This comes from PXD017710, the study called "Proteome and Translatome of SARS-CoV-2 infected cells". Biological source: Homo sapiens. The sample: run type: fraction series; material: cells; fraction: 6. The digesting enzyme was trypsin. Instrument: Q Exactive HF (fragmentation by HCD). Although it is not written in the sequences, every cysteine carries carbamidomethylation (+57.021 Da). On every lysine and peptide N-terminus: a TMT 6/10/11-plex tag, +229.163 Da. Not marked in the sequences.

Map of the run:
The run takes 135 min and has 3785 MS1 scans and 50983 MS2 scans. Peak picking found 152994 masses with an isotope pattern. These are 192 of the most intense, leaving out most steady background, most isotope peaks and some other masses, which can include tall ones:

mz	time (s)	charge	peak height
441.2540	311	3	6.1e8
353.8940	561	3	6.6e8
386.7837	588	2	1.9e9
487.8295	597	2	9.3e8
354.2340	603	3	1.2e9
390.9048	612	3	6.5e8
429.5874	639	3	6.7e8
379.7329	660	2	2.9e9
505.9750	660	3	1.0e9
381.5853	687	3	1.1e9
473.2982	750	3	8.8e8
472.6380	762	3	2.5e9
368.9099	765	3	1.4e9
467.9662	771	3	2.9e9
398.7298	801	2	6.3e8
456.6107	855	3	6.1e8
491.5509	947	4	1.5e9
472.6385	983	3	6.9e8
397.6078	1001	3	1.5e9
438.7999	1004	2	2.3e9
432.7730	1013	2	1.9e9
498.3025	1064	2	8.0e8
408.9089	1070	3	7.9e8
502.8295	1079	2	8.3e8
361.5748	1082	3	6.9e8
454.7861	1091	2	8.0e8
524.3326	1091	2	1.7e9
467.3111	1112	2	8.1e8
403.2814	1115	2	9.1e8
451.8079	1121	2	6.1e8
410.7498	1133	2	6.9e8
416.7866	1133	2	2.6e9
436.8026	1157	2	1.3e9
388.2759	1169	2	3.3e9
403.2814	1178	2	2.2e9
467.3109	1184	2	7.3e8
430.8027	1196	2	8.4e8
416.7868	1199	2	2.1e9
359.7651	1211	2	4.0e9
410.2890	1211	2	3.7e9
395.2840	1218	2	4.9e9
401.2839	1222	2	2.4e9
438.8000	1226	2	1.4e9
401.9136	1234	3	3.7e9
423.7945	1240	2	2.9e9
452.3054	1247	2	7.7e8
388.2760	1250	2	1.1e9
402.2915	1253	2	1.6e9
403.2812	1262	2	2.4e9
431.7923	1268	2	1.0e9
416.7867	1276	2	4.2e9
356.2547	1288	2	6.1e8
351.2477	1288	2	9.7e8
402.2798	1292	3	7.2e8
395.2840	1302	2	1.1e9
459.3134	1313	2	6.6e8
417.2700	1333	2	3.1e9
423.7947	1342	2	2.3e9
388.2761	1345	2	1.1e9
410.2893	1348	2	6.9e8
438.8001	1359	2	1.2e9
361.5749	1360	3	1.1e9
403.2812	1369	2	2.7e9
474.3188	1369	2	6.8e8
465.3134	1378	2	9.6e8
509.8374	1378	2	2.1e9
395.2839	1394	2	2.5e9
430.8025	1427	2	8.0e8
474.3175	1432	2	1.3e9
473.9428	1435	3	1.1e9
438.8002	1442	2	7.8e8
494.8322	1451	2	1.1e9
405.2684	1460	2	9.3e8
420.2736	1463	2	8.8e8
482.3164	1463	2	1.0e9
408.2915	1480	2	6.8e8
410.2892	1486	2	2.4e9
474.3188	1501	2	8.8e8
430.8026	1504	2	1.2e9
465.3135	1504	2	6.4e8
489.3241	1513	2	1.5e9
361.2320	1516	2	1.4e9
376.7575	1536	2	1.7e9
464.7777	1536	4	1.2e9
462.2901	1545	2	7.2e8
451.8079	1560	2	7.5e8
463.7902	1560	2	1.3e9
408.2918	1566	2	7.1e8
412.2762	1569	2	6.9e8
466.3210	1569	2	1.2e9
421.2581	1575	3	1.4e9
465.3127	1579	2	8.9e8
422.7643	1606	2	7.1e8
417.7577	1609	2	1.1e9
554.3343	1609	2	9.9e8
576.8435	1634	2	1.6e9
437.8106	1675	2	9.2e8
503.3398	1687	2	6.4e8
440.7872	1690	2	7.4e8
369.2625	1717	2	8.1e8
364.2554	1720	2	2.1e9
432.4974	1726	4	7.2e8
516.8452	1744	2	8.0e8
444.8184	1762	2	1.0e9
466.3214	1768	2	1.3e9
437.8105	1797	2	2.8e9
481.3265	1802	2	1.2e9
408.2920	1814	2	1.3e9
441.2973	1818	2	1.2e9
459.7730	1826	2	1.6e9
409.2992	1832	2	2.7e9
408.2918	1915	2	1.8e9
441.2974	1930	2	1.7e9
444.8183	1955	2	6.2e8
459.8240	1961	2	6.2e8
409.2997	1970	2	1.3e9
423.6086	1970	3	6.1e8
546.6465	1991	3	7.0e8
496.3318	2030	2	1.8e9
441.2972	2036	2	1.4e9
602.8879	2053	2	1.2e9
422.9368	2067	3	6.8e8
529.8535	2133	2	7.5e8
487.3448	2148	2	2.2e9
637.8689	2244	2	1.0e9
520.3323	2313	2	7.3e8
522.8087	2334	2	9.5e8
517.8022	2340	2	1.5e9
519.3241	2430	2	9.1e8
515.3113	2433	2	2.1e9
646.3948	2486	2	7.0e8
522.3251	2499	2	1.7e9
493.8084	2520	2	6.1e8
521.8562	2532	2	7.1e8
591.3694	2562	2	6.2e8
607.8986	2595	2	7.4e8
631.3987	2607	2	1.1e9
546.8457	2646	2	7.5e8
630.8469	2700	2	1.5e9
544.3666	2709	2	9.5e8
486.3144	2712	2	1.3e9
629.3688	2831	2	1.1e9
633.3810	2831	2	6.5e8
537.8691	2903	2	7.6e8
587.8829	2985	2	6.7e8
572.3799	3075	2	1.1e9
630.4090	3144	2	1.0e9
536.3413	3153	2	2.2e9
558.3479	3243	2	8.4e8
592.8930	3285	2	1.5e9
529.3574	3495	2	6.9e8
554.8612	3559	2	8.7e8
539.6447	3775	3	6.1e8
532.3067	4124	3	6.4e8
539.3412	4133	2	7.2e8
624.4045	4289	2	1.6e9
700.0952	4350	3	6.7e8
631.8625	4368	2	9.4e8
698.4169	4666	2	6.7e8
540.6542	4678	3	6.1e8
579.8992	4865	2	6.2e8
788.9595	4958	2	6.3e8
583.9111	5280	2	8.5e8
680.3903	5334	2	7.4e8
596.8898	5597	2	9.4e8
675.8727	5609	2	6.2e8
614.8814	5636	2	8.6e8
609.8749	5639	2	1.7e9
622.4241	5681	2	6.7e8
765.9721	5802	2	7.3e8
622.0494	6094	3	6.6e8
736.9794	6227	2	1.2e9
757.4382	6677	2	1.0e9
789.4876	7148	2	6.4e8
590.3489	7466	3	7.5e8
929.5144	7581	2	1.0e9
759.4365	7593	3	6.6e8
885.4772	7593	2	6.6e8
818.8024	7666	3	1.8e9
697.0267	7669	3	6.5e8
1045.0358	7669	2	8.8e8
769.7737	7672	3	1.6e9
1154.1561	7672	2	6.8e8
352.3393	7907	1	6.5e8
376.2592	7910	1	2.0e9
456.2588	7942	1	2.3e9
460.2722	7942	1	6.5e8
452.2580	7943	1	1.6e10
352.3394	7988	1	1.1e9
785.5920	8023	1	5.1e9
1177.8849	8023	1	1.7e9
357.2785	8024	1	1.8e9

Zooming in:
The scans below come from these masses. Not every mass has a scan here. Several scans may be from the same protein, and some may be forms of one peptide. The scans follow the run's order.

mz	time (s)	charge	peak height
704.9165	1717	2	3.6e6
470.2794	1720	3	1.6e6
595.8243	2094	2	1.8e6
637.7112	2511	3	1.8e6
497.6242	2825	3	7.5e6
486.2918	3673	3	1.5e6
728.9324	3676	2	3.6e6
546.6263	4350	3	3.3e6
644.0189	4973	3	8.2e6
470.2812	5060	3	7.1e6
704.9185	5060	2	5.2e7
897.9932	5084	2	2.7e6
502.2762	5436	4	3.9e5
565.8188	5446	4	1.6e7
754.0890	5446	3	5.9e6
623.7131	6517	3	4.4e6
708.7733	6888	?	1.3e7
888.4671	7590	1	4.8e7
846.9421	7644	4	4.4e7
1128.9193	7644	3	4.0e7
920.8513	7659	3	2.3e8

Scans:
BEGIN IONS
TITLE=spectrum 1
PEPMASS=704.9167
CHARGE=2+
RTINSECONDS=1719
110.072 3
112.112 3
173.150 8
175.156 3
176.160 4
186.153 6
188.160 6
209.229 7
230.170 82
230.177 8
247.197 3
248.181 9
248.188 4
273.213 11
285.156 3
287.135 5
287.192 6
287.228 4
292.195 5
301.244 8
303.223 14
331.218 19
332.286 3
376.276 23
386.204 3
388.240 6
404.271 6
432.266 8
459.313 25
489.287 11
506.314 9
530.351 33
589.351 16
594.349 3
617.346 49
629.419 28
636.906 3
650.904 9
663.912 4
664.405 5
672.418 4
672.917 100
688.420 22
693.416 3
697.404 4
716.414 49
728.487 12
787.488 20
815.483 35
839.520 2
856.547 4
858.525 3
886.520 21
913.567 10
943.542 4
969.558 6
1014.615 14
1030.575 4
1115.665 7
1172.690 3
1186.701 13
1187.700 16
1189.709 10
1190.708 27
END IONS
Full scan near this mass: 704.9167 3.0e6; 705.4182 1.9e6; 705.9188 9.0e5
Fragment matches:
m/z 672.92: parent-CH4SO^2
m/z 230.17: intact tag
m/z 716.41: b5
m/z 617.35: b4
m/z 815.48: b6
m/z 530.35: y3-CH4SO
m/z 629.42: y4-CH4SO
m/z 459.31: y2-CH4SO
m/z 376.28: y1
m/z 688.42: a5
m/z 886.52: b7
m/z 787.49: a6
m/z 331.22: b1
m/z 589.35: a4
m/z 303.22: a1
m/z 1014.62: y8-CH4SO
m/z 728.49: y5-CH4SO
m/z 489.29: b3
m/z 913.57: y7-CH4SO
m/z 432.27: b2
m/z 404.27: a2
m/z 969.56: b8-CH4SO
m/z 287.14: int TGQ
m/z 856.55: y6-CH4SO
m/z 858.53: a7
m/z 594.35: y3
m/z 693.42: y4
m/z 285.16: int GQV
m/z 386.20: int TGQV
Top hit: TTGQVVAM(+15.99)K, very strong, 99%

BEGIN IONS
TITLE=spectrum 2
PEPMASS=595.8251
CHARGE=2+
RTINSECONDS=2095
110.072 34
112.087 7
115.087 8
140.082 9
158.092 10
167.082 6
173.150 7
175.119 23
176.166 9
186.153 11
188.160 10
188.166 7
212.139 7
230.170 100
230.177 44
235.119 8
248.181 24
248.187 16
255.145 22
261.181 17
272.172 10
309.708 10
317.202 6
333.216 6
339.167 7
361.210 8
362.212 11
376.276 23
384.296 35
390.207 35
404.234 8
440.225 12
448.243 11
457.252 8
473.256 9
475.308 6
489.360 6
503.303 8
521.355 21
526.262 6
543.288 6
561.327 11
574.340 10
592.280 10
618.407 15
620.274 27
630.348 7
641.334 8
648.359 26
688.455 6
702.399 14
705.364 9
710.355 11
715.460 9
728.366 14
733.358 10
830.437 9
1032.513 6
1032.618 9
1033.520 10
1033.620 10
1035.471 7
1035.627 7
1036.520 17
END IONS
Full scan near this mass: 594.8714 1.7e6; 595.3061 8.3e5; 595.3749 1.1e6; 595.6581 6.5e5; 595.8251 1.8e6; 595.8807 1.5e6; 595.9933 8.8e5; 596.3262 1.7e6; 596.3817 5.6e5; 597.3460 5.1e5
Fragment matches:
m/z 230.17: intact tag
m/z 648.36: b4
m/z 175.12: y1
m/z 255.15: y2-NH3
m/z 448.24: b2
m/z 561.33: b3
m/z 158.09: y1-NH3
m/z 272.17: y2
m/z 830.44: y8
m/z 361.21: b1
m/z 112.09: imm R-NH3
m/z 630.35: b4-H2O
m/z 543.29: y5
m/z 526.26: y5-NH3
m/z 333.22: a1
Top hit: MSLSPSSPR, very strong, 99%

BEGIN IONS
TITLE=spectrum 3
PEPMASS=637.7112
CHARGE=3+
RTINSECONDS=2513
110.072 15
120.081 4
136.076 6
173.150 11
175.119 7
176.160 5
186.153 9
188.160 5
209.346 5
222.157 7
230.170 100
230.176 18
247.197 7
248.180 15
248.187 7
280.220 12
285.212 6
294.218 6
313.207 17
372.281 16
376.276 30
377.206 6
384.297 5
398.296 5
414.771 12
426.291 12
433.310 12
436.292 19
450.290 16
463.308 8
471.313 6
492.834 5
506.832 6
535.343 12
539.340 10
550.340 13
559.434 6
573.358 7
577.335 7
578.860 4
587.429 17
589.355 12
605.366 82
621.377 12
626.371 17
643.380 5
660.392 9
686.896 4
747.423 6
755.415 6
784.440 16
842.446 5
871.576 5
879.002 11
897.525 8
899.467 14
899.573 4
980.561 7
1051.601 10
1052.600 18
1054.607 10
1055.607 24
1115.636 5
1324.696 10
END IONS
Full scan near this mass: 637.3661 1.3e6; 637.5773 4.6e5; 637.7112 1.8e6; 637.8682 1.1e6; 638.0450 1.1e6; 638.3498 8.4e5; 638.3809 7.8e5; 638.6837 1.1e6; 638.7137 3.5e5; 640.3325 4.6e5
Fragment matches:
m/z 230.17: intact tag
m/z 376.28: y1
m/z 587.43: b1
m/z 626.37: y3
m/z 450.29: b5^2
m/z 899.47: y6
m/z 414.77: b4^2
m/z 535.34: b7^2
m/z 1324.70: y11
m/z 539.34: y2
m/z 506.83: b6^2
m/z 136.08: imm Y
m/z 294.22: b1^2
m/z 755.42: y4
m/z 559.43: a1
m/z 871.58: a5
m/z 842.45: y5
m/z 643.38: b9^2
m/z 578.86: b8^2
m/z 899.57: b5
m/z 686.90: b10^2
Top hit: KPSGALGSESYK, very strong, 99%

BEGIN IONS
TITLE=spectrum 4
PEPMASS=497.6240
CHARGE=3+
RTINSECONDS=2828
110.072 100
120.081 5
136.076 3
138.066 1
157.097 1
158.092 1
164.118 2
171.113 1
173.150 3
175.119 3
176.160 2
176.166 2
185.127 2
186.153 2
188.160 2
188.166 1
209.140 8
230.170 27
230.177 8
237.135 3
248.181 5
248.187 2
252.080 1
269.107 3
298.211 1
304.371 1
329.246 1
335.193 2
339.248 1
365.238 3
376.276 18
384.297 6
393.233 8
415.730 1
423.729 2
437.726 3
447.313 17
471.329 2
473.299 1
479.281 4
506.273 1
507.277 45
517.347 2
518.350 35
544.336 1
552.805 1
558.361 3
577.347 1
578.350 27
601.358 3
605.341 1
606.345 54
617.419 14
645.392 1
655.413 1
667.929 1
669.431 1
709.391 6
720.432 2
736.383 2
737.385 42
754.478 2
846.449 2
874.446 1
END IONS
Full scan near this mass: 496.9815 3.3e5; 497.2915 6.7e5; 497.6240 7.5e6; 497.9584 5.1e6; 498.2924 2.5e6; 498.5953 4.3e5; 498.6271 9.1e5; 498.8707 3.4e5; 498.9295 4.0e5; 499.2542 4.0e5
Fragment matches:
m/z 110.07: imm H
m/z 606.35: b3
m/z 507.28: b2
m/z 737.39: b4
m/z 518.35: y3
m/z 230.17: intact tag
m/z 578.35: a3
m/z 376.28: y1
m/z 447.31: y2
m/z 617.42: y4
m/z 393.23: b1
m/z 209.14: int HV-CO
m/z 709.39: a4
m/z 479.28: a2
m/z 365.24: a1
m/z 237.14: int HV
m/z 269.11: int MH
m/z 136.08: imm Y
m/z 437.73: b5^2
m/z 754.48: y5
m/z 846.45: a5
m/z 171.11: int VA
m/z 874.45: b5
Top hit: YNVMHVAAK, very strong, 99%

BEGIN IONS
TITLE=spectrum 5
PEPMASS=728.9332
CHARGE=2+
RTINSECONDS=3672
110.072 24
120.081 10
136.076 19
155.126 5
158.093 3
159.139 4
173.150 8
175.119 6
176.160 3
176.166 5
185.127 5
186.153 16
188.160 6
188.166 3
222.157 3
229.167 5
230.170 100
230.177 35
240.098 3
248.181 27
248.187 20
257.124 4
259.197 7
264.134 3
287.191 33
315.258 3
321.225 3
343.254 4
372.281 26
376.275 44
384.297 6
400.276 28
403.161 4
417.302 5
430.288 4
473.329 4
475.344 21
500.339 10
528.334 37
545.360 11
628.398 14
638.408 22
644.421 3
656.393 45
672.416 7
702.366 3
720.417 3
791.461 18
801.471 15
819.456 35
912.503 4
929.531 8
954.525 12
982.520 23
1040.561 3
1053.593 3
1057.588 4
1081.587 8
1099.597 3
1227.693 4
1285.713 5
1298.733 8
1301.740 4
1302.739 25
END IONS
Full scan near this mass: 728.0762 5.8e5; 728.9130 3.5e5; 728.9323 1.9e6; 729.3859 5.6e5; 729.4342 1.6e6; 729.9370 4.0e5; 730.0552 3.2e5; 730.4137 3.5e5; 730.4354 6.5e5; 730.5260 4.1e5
Fragment matches:
m/z 230.17: intact tag
m/z 656.39: b4
m/z 376.28: y1
m/z 528.33: b3
m/z 819.46: b5
m/z 287.19: b1
m/z 400.28: b2
m/z 372.28: a2
m/z 982.52: b6
m/z 638.41: y3
m/z 475.34: y2
m/z 136.08: imm Y
m/z 791.46: a5
m/z 801.47: y4
m/z 628.40: a4
m/z 954.53: a6
m/z 500.34: a3
m/z 929.53: y5
m/z 1081.59: b7
m/z 259.20: a1
m/z 1057.59: y6
m/z 912.50: y5-NH3
m/z 257.12: int QQ
m/z 1053.59: a7
m/z 1040.56: y6-NH3
m/z 720.42: parent-NH3^2
Top hit: GLQQYYVK, very strong, 99%

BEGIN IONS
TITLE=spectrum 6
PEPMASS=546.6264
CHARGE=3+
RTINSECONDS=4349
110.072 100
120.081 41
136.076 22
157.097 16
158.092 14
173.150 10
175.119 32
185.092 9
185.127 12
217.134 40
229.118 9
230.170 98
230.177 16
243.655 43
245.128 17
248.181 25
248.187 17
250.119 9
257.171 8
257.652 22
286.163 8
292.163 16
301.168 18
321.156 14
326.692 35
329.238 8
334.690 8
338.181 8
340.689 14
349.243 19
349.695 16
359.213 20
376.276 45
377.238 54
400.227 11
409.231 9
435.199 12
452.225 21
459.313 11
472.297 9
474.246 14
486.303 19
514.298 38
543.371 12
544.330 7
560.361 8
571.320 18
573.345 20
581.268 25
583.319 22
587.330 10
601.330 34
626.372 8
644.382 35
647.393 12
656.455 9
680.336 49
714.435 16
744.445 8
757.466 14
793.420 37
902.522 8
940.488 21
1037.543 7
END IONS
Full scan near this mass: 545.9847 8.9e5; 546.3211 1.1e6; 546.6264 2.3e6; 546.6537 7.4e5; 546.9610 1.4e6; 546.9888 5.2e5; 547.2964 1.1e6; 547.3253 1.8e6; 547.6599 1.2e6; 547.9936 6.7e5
Fragment matches:
m/z 110.07: imm H
m/z 230.17: intact tag
m/z 377.24: b1
m/z 680.34: y5
m/z 120.08: imm F
m/z 217.13: int PF-CO
m/z 514.30: b2
m/z 793.42: y6
m/z 601.33: b3
m/z 175.12: y1
m/z 581.27: y4
m/z 583.32: b3-H2O
m/z 136.08: imm Y
m/z 257.65: b2^2
m/z 452.23: y3
m/z 940.49: y7
m/z 486.30: a2
m/z 349.24: a1
m/z 301.17: b3^2
m/z 245.13: int PF
m/z 292.16: b3-H2O^2
m/z 157.10: int SP-CO
m/z 349.70: b4^2
m/z 158.09: y1-NH3
m/z 321.16: y2-NH3
m/z 340.69: b4-H2O^2
m/z 435.20: y3-NH3
m/z 185.09: int SP
m/z 229.12: int VE
m/z 338.18: y2
m/z 1037.54: y8
Top hit: FHSPFIVENYR, very strong, 99%

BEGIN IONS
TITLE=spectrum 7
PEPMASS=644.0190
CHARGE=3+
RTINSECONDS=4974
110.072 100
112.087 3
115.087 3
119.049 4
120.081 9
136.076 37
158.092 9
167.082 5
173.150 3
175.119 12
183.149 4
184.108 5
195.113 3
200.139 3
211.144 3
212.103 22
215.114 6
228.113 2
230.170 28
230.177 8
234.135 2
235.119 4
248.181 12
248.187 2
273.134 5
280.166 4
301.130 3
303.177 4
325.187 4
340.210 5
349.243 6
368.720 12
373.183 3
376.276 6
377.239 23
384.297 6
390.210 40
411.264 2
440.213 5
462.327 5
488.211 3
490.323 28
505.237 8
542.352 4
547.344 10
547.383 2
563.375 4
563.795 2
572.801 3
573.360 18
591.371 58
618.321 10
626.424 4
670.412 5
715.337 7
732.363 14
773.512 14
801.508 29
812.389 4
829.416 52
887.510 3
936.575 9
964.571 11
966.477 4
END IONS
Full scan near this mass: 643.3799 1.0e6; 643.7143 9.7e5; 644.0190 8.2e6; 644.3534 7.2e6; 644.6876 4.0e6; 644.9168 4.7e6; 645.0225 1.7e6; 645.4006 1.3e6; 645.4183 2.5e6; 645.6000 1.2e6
Fragment matches:
m/z 110.07: imm H
m/z 591.37: b3
m/z 829.42: y8
m/z 390.21: y4
m/z 136.08: imm Y
m/z 801.51: b5
m/z 490.32: b2
m/z 230.17: intact tag
m/z 377.24: b1
m/z 212.10: int PN
m/z 573.36: b3-H2O
m/z 773.51: a5
m/z 732.36: y7
m/z 175.12: y1
m/z 964.57: b6
m/z 618.32: y6
m/z 120.08: imm F
m/z 936.58: a6
m/z 158.09: y1-NH3
m/z 505.24: y5
m/z 715.34: y7-NH3
m/z 349.24: a1
m/z 215.11: y2-NH3
m/z 440.21: int PNID
m/z 670.41: b4-H2O
m/z 184.11: int PN-CO
m/z 273.13: int YH-CO
m/z 462.33: a2
m/z 812.39: y8-NH3
m/z 966.48: y9
m/z 183.15: int PI-CO
m/z 325.19: int PNI
m/z 563.38: a3
m/z 235.12: int HP
m/z 303.18: y3
m/z 112.09: imm R-NH3
m/z 373.18: y4-NH3
m/z 301.13: int YH
m/z 211.14: int PI
m/z 488.21: y5-NH3
Top hit: FLTPIYHPNIDSAGR, very strong, 99%

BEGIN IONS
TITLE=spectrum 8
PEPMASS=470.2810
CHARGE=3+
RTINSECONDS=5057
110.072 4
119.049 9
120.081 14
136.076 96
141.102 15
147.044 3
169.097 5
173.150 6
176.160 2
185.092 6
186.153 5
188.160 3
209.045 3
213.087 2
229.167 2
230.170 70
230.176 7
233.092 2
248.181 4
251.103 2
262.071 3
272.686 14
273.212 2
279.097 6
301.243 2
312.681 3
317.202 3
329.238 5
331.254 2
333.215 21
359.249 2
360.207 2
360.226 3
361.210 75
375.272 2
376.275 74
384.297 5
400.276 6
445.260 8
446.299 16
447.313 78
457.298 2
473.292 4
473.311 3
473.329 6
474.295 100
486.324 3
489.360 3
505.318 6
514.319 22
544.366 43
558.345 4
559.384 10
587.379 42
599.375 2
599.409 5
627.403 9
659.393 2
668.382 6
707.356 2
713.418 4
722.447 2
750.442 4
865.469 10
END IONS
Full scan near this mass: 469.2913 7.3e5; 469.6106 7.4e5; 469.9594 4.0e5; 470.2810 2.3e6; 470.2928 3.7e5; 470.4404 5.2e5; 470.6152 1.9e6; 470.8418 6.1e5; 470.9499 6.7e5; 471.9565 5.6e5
Fragment matches:
m/z 474.30: b2
m/z 136.08: imm Y
m/z 447.31: y2
m/z 361.21: b1
m/z 376.28: y1
m/z 230.17: intact tag
m/z 544.37: y3
m/z 587.38: b3
m/z 333.22: a1
m/z 446.30: a2
m/z 141.10: int PA-CO
m/z 272.69: y3^2
m/z 559.38: a3
m/z 865.47: b5
m/z 279.10: int YD
m/z 185.09: int DP-CO
m/z 169.10: int PA
m/z 750.44: b4
m/z 722.45: a4
m/z 359.25: y1-NH3
m/z 659.39: y4
m/z 213.09: int DP
m/z 251.10: int YD-CO
Top hit: MLIYDPAK, very strong, 99%

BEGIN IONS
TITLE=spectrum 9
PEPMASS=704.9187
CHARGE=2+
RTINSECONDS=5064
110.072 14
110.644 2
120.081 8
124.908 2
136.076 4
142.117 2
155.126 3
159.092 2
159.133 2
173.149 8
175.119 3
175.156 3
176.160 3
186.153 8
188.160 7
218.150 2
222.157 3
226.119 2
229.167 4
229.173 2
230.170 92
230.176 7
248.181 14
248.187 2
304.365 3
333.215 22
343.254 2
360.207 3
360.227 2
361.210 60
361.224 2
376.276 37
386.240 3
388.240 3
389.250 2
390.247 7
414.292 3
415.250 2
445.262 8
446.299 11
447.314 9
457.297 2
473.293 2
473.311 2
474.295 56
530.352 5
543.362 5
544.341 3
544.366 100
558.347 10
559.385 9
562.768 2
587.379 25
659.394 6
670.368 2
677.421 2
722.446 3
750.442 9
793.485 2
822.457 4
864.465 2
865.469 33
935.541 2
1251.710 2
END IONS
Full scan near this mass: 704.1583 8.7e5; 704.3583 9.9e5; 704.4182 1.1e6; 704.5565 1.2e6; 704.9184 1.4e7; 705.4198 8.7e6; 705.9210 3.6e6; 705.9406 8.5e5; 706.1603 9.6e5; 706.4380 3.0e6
Same neutral mass as scan 8, in a different charge state and at about the same time. Recurring here: that scan's b2, b3, b4, b5, y1, y2, y3 and y4.
Fragment matches:
m/z 544.37: y3
m/z 230.17: intact tag
m/z 361.21: b1
m/z 474.30: b2
m/z 376.28: y1
m/z 865.47: b5
m/z 587.38: b3
m/z 333.22: a1
m/z 446.30: a2
m/z 559.39: a3
m/z 750.44: b4
m/z 447.31: y2
m/z 659.39: y4
m/z 136.08: imm Y
m/z 822.46: y5
m/z 722.45: a4
m/z 935.54: y6
Top hit: MLIYDPAK, very strong, 99%

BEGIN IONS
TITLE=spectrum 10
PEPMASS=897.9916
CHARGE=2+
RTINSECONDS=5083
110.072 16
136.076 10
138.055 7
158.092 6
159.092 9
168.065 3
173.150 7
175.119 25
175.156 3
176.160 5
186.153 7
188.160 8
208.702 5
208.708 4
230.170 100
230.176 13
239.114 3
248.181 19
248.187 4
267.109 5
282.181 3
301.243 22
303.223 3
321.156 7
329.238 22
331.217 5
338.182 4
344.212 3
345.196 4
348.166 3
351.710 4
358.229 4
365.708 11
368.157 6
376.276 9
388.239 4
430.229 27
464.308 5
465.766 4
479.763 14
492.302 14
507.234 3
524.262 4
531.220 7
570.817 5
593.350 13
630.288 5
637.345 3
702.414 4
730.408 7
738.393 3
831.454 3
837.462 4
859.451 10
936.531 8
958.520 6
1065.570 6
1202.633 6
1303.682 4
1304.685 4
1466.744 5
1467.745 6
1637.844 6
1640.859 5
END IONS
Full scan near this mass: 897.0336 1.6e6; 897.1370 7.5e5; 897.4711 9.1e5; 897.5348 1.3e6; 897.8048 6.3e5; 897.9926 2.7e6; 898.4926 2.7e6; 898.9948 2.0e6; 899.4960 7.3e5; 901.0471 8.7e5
Fragment matches:
m/z 230.17: intact tag
m/z 175.12: y1
m/z 329.24: b1
m/z 301.24: a1
m/z 110.07: imm H
m/z 492.30: b2
m/z 479.76: b6^2
m/z 593.35: b3
m/z 136.08: imm Y
m/z 859.45: b5
m/z 159.09: imm W
m/z 936.53: y7
m/z 531.22: int YTHE
m/z 730.41: b4
m/z 321.16: y2-NH3
m/z 1467.75: y11 iso1
m/z 368.16: int THE
m/z 158.09: y1-NH3
m/z 958.52: b6
m/z 1202.63: y9
m/z 1065.57: y8
m/z 570.82: b8-H2O^2
m/z 1466.74: y11
m/z 464.31: a2
m/z 267.11: int HE
m/z 1304.69: y10 iso1
m/z 338.18: y2
m/z 837.46: y6
m/z 1303.68: y10
m/z 524.26: y3
m/z 702.41: a4
m/z 239.11: int TH
m/z 637.35: y4
m/z 507.23: y3-NH3
m/z 738.39: y5
m/z 831.45: a5
Top hit: VYTHEVVTLWYR, very strong, 99%

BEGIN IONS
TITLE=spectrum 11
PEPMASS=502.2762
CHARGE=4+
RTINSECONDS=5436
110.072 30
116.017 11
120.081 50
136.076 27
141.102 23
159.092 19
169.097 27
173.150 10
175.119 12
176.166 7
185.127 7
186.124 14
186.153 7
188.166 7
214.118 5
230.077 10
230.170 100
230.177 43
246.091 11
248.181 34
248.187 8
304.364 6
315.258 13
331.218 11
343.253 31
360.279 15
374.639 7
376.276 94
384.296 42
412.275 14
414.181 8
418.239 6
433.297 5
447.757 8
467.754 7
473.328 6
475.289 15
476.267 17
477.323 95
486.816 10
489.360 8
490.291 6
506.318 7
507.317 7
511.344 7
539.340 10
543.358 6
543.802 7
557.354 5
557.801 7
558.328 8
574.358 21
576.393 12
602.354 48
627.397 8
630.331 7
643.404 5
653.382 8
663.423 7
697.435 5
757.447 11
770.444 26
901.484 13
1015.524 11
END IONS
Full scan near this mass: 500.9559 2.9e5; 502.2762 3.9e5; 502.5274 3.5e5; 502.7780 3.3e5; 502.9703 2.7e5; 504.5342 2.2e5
Fragment matches:
m/z 230.17: intact tag
m/z 477.32: y2
m/z 376.28: y1
m/z 602.35: b3
m/z 343.25: b1
m/z 770.44: b5
m/z 574.36: a3
m/z 475.29: a2
m/z 901.48: b6
m/z 315.26: a1
m/z 576.39: y3
m/z 1015.52: b7
m/z 414.18: int PAMN
m/z 663.42: y4
Top hit: LCVPAMNVNDSVTK, very strong, 99%

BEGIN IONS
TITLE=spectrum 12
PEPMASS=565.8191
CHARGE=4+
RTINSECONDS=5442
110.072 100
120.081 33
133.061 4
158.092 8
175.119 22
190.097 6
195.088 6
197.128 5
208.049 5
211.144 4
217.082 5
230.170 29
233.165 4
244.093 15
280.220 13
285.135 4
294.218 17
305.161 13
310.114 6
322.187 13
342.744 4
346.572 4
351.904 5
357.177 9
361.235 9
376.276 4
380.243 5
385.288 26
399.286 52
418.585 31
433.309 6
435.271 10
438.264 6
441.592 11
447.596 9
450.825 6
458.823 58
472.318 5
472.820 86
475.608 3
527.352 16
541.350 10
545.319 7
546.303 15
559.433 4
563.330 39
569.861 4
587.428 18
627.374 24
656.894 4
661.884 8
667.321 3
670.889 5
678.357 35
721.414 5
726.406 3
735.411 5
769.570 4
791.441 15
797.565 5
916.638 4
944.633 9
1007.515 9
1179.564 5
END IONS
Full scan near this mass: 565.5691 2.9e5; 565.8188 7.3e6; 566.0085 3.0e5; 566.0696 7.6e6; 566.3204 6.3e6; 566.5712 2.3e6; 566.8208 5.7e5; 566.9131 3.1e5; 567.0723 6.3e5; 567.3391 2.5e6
Fragment matches:
m/z 110.07: imm H
m/z 472.82: b4^2
m/z 399.29: b3^2
m/z 563.33: y4
m/z 678.36: y5
m/z 120.08: imm F
m/z 418.59: b7^3
m/z 230.17: intact tag
m/z 627.37: b7^2
m/z 175.12: y1
m/z 587.43: b1
m/z 294.22: b1^2
m/z 244.09: int DQ
m/z 791.44: y6
m/z 546.30: y4-NH3
m/z 322.19: y2
m/z 305.16: y2-NH3
m/z 435.27: y3
m/z 541.35: b5^2
m/z 1007.52: y8
m/z 361.24: b5^3
m/z 944.63: b4
m/z 357.18: int IDQ
m/z 447.60: b8^3
m/z 661.88: b8-H2O^2
m/z 158.09: y1-NH3
m/z 545.32: y4-H2O
m/z 310.11: int HGD
m/z 195.09: int HG
m/z 735.41: b9^2
m/z 380.24: b6^3
m/z 217.08: int SE
m/z 797.57: b3
m/z 670.89: b8^2
m/z 1179.56: y10
m/z 769.57: a3
m/z 916.64: a4
m/z 342.74: b2^2
m/z 559.43: a1
m/z 211.14: int PL
m/z 285.14: int FH
m/z 569.86: b6^2
m/z 726.41: b9-H2O^2
m/z 667.32: int PLFHGD
Top hit: KPLFHGDSEIDQLFR, very strong, 99%

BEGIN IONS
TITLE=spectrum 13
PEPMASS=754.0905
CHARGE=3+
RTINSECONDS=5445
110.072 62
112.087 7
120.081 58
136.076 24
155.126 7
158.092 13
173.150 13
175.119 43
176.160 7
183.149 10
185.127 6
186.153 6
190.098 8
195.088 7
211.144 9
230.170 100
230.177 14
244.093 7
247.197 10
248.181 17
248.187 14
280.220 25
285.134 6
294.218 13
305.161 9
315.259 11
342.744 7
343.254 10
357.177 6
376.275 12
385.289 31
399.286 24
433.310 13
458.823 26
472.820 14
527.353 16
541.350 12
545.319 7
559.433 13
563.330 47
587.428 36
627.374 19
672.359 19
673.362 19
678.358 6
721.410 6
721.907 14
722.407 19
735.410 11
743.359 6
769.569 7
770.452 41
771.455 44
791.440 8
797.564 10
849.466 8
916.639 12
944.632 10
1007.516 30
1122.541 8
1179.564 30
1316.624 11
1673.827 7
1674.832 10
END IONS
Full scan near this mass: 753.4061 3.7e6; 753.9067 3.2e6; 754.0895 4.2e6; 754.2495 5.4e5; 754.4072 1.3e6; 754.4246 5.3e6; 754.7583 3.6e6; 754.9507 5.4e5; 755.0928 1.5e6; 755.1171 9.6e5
The same neutral mass as scan 12, at another charge and at about the same time. Shared peaks include scan 12's b7^2, b9^2, y1, y4, y5, y6, y8 and y10.
Fragment matches:
m/z 230.17: intact tag
m/z 110.07: imm H
m/z 120.08: imm F
m/z 563.33: y4
m/z 175.12: y1
m/z 587.43: b1
m/z 1179.56: y10
m/z 1007.52: y8
m/z 399.29: b3^2
m/z 627.37: b7^2
m/z 472.82: b4^2
m/z 559.43: a1
m/z 294.22: b1^2
m/z 158.09: y1-NH3
m/z 916.64: a4
m/z 541.35: b5^2
m/z 735.41: b9^2
m/z 1316.62: y11
m/z 1674.83: y14 iso1
m/z 944.63: b4
m/z 183.15: int PL-CO
m/z 797.56: b3
m/z 305.16: y2-NH3
m/z 211.14: int PL
m/z 791.44: y6
m/z 849.47: b11^2
m/z 1122.54: y9
m/z 769.57: a3
m/z 195.09: int HG
m/z 545.32: y4-H2O
m/z 1673.83: y14
m/z 244.09: int DQ
m/z 112.09: imm R-NH3
m/z 342.74: b2^2
m/z 285.13: int FH
m/z 357.18: int IDQ
m/z 678.36: y5
Top hit: KPLFHGDSEIDQLFR, very strong, 99%

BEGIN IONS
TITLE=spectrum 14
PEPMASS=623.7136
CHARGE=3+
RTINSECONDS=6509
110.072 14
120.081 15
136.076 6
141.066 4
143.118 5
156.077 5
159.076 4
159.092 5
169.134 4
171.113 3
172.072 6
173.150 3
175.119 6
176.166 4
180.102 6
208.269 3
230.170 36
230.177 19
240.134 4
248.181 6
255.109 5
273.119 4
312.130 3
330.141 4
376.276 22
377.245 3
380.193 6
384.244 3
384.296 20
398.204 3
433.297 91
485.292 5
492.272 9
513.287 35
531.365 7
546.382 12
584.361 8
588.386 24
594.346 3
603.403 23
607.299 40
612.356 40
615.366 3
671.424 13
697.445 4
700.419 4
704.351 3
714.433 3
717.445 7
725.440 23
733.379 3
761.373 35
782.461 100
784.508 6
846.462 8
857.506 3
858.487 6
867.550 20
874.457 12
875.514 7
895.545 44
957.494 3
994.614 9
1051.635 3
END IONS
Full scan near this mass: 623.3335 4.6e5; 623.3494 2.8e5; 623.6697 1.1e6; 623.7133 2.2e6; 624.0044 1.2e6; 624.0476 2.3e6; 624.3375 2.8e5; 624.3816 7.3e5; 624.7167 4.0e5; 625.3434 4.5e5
Fragment matches:
m/z 782.46: b6
m/z 433.30: y2
m/z 895.55: b7
m/z 612.36: b4
m/z 230.17: intact tag
m/z 513.29: b3
m/z 725.44: b5
m/z 603.40: y4
m/z 376.28: y1
m/z 867.55: a7
m/z 546.38: y3
m/z 994.61: b8
m/z 584.36: a4
m/z 717.45: y5
m/z 875.51: y7
m/z 858.49: y7-NH3
m/z 172.07: int NG
m/z 143.12: int LG-CO
m/z 485.29: a3
m/z 255.11: int GTN-H2O
m/z 330.14: int GTNG
m/z 700.42: y5-NH3
m/z 141.07: int GT-H2O
m/z 273.12: int GTN
m/z 697.45: a5
m/z 159.08: int GT
m/z 1051.64: b9
m/z 857.51: y7-H2O
m/z 171.11: int LG
m/z 594.35: b4-H2O
m/z 384.24: b2
Top hit: PGEVLGLVGTNGIGK, very strong, 99%

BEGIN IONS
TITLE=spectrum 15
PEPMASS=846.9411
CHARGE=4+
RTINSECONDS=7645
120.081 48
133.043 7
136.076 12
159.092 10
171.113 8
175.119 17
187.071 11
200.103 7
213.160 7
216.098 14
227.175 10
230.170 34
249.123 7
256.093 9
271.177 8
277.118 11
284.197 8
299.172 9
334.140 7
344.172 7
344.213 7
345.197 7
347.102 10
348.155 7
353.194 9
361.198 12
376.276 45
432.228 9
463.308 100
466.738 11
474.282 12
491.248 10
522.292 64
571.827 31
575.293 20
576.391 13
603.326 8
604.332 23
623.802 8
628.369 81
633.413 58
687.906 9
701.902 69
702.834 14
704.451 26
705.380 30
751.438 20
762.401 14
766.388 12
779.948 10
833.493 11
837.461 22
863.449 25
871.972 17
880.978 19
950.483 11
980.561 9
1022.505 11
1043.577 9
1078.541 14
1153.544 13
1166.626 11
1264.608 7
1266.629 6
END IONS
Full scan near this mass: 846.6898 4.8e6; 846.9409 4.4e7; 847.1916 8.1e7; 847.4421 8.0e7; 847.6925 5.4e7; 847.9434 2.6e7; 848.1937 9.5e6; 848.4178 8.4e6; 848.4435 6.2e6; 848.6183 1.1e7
Fragment matches:
m/z 628.37: b7^2
m/z 701.90: b8^2
m/z 522.29: b5^2
m/z 120.08: imm F
m/z 230.17: intact tag
m/z 571.83: b6^2
m/z 837.46: b11^2
m/z 751.44: b9^2
m/z 880.98: b12^2
m/z 871.97: b12-H2O^2
m/z 175.12: y1
m/z 1153.54: y8
m/z 474.28: y3
m/z 766.39: y5
m/z 136.08: imm Y
m/z 361.20: y2
m/z 1022.51: y7
m/z 779.95: b10^2
m/z 159.09: imm W
m/z 1043.58: b5
m/z 603.33: y4
m/z 345.20: b1
m/z 344.17: y2-NH3
m/z 213.16: int VL
m/z 1266.63: y9
Top hit: DKEPDVLFVGDSMVQLMQQYEIWR, very strong, 99%

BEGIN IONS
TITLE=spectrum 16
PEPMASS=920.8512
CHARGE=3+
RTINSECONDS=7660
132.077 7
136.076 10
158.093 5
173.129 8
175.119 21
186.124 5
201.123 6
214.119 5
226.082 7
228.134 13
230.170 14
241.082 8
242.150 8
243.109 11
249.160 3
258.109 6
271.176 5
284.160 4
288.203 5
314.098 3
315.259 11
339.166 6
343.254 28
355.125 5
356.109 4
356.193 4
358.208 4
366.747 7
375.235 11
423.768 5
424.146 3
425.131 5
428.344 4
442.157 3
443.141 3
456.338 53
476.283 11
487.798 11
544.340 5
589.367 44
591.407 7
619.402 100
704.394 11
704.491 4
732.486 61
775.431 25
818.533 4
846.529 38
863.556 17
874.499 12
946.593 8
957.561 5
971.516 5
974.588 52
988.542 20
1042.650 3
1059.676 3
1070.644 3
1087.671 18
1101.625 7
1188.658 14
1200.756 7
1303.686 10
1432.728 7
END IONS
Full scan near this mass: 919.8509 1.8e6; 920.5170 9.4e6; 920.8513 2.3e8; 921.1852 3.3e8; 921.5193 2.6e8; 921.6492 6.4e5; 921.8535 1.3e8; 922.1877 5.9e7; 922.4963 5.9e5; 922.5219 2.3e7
Fragment matches:
m/z 619.40: b3
m/z 732.49: b4
m/z 456.34: b2
m/z 974.59: b6
m/z 589.37: y5
m/z 846.53: b5
m/z 343.25: b1
m/z 775.43: y7
m/z 175.12: y1
m/z 988.54: y9
m/z 1087.67: b7
m/z 230.17: intact tag
m/z 1188.66: y11
m/z 228.13: int LN
m/z 874.50: y8
m/z 704.39: y6
m/z 315.26: a1
m/z 375.24: y3
m/z 243.11: int NQ
m/z 476.28: y4
m/z 136.08: imm Y
m/z 1303.69: y12
m/z 173.13: int SL-CO
m/z 946.59: a6
m/z 242.15: int QL
m/z 1101.63: y10
m/z 1432.73: y13
m/z 1200.76: b8
m/z 591.41: a3
m/z 201.12: int SL
m/z 258.11: int QE
m/z 158.09: y1-NH3
m/z 971.52: y9-NH3
m/z 271.18: y2-NH3
m/z 186.12: int NV-CO
m/z 214.12: int NV
m/z 288.20: y2
m/z 957.56: b6-NH3
m/z 356.19: int LNQ
m/z 704.49: a4
m/z 358.21: y3-NH3
m/z 818.53: a5
m/z 428.34: a2
m/z 1059.68: a7
m/z 1070.64: b7-NH3
Top hit: IIYLNQLLQEDSLNVADLTSLR, very strong, 99%

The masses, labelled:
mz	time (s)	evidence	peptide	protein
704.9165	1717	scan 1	TTGQVVAM(+15.99)K	CDK1
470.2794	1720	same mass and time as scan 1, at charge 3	TTGQVVAM(+15.99)K	CDK1
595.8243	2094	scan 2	MSLSPSSPR	ANKLE2
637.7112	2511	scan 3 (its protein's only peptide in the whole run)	KPSGALGSESYK	EHMT1 (rests on one peptide)
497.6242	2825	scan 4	YNVMHVAAK	ANKLE2
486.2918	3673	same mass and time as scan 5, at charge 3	GLQQYYVK	DDX39A (or a close relative)
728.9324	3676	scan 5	GLQQYYVK	DDX39A (or a close relative)
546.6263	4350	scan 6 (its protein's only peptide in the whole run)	FHSPFIVENYR	MSH3 (rests on one peptide)
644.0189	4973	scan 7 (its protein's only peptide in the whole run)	FLTPIYHPNIDSAGR	UBE2T (rests on one peptide)
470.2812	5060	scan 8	MLIYDPAK	CDK1
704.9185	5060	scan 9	MLIYDPAK	CDK1
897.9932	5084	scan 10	VYTHEVVTLWYR	CDK1
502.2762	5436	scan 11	LCVPAMNVNDSVTK	AHCYL1 (or a close relative)
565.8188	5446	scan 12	KPLFHGDSEIDQLFR	CDK1
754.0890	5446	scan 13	KPLFHGDSEIDQLFR	CDK1
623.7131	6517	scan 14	PGEVLGLVGTNGIGK	ABCE1
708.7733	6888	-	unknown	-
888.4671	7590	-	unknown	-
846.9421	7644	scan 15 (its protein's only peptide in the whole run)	DKEPDVLFVGDSMVQLMQQYEIWR	PAFAH1B2 (rests on one peptide)
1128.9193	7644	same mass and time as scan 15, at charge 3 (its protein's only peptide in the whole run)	DKEPDVLFVGDSMVQLMQQYEIWR	PAFAH1B2 (rests on one peptide)
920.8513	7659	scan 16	IIYLNQLLQEDSLNVADLTSLR	PSME2

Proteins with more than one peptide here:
- Scans 1, 8, 9, 10, 12 and 13: 4 peptides of Cyclin-dependent kinase 1 (CDK1, P06493). These scans cover residues 25-33, 159-170, 201-215 and 267-274 of its 297 residues.
- Scans 2 and 4: 2 peptides of Ankyrin repeat and LEM domain-containing protein 2 (ANKLE2, Q86XL3). These scans cover residues 352-360 and 801-809 of its 938 residues.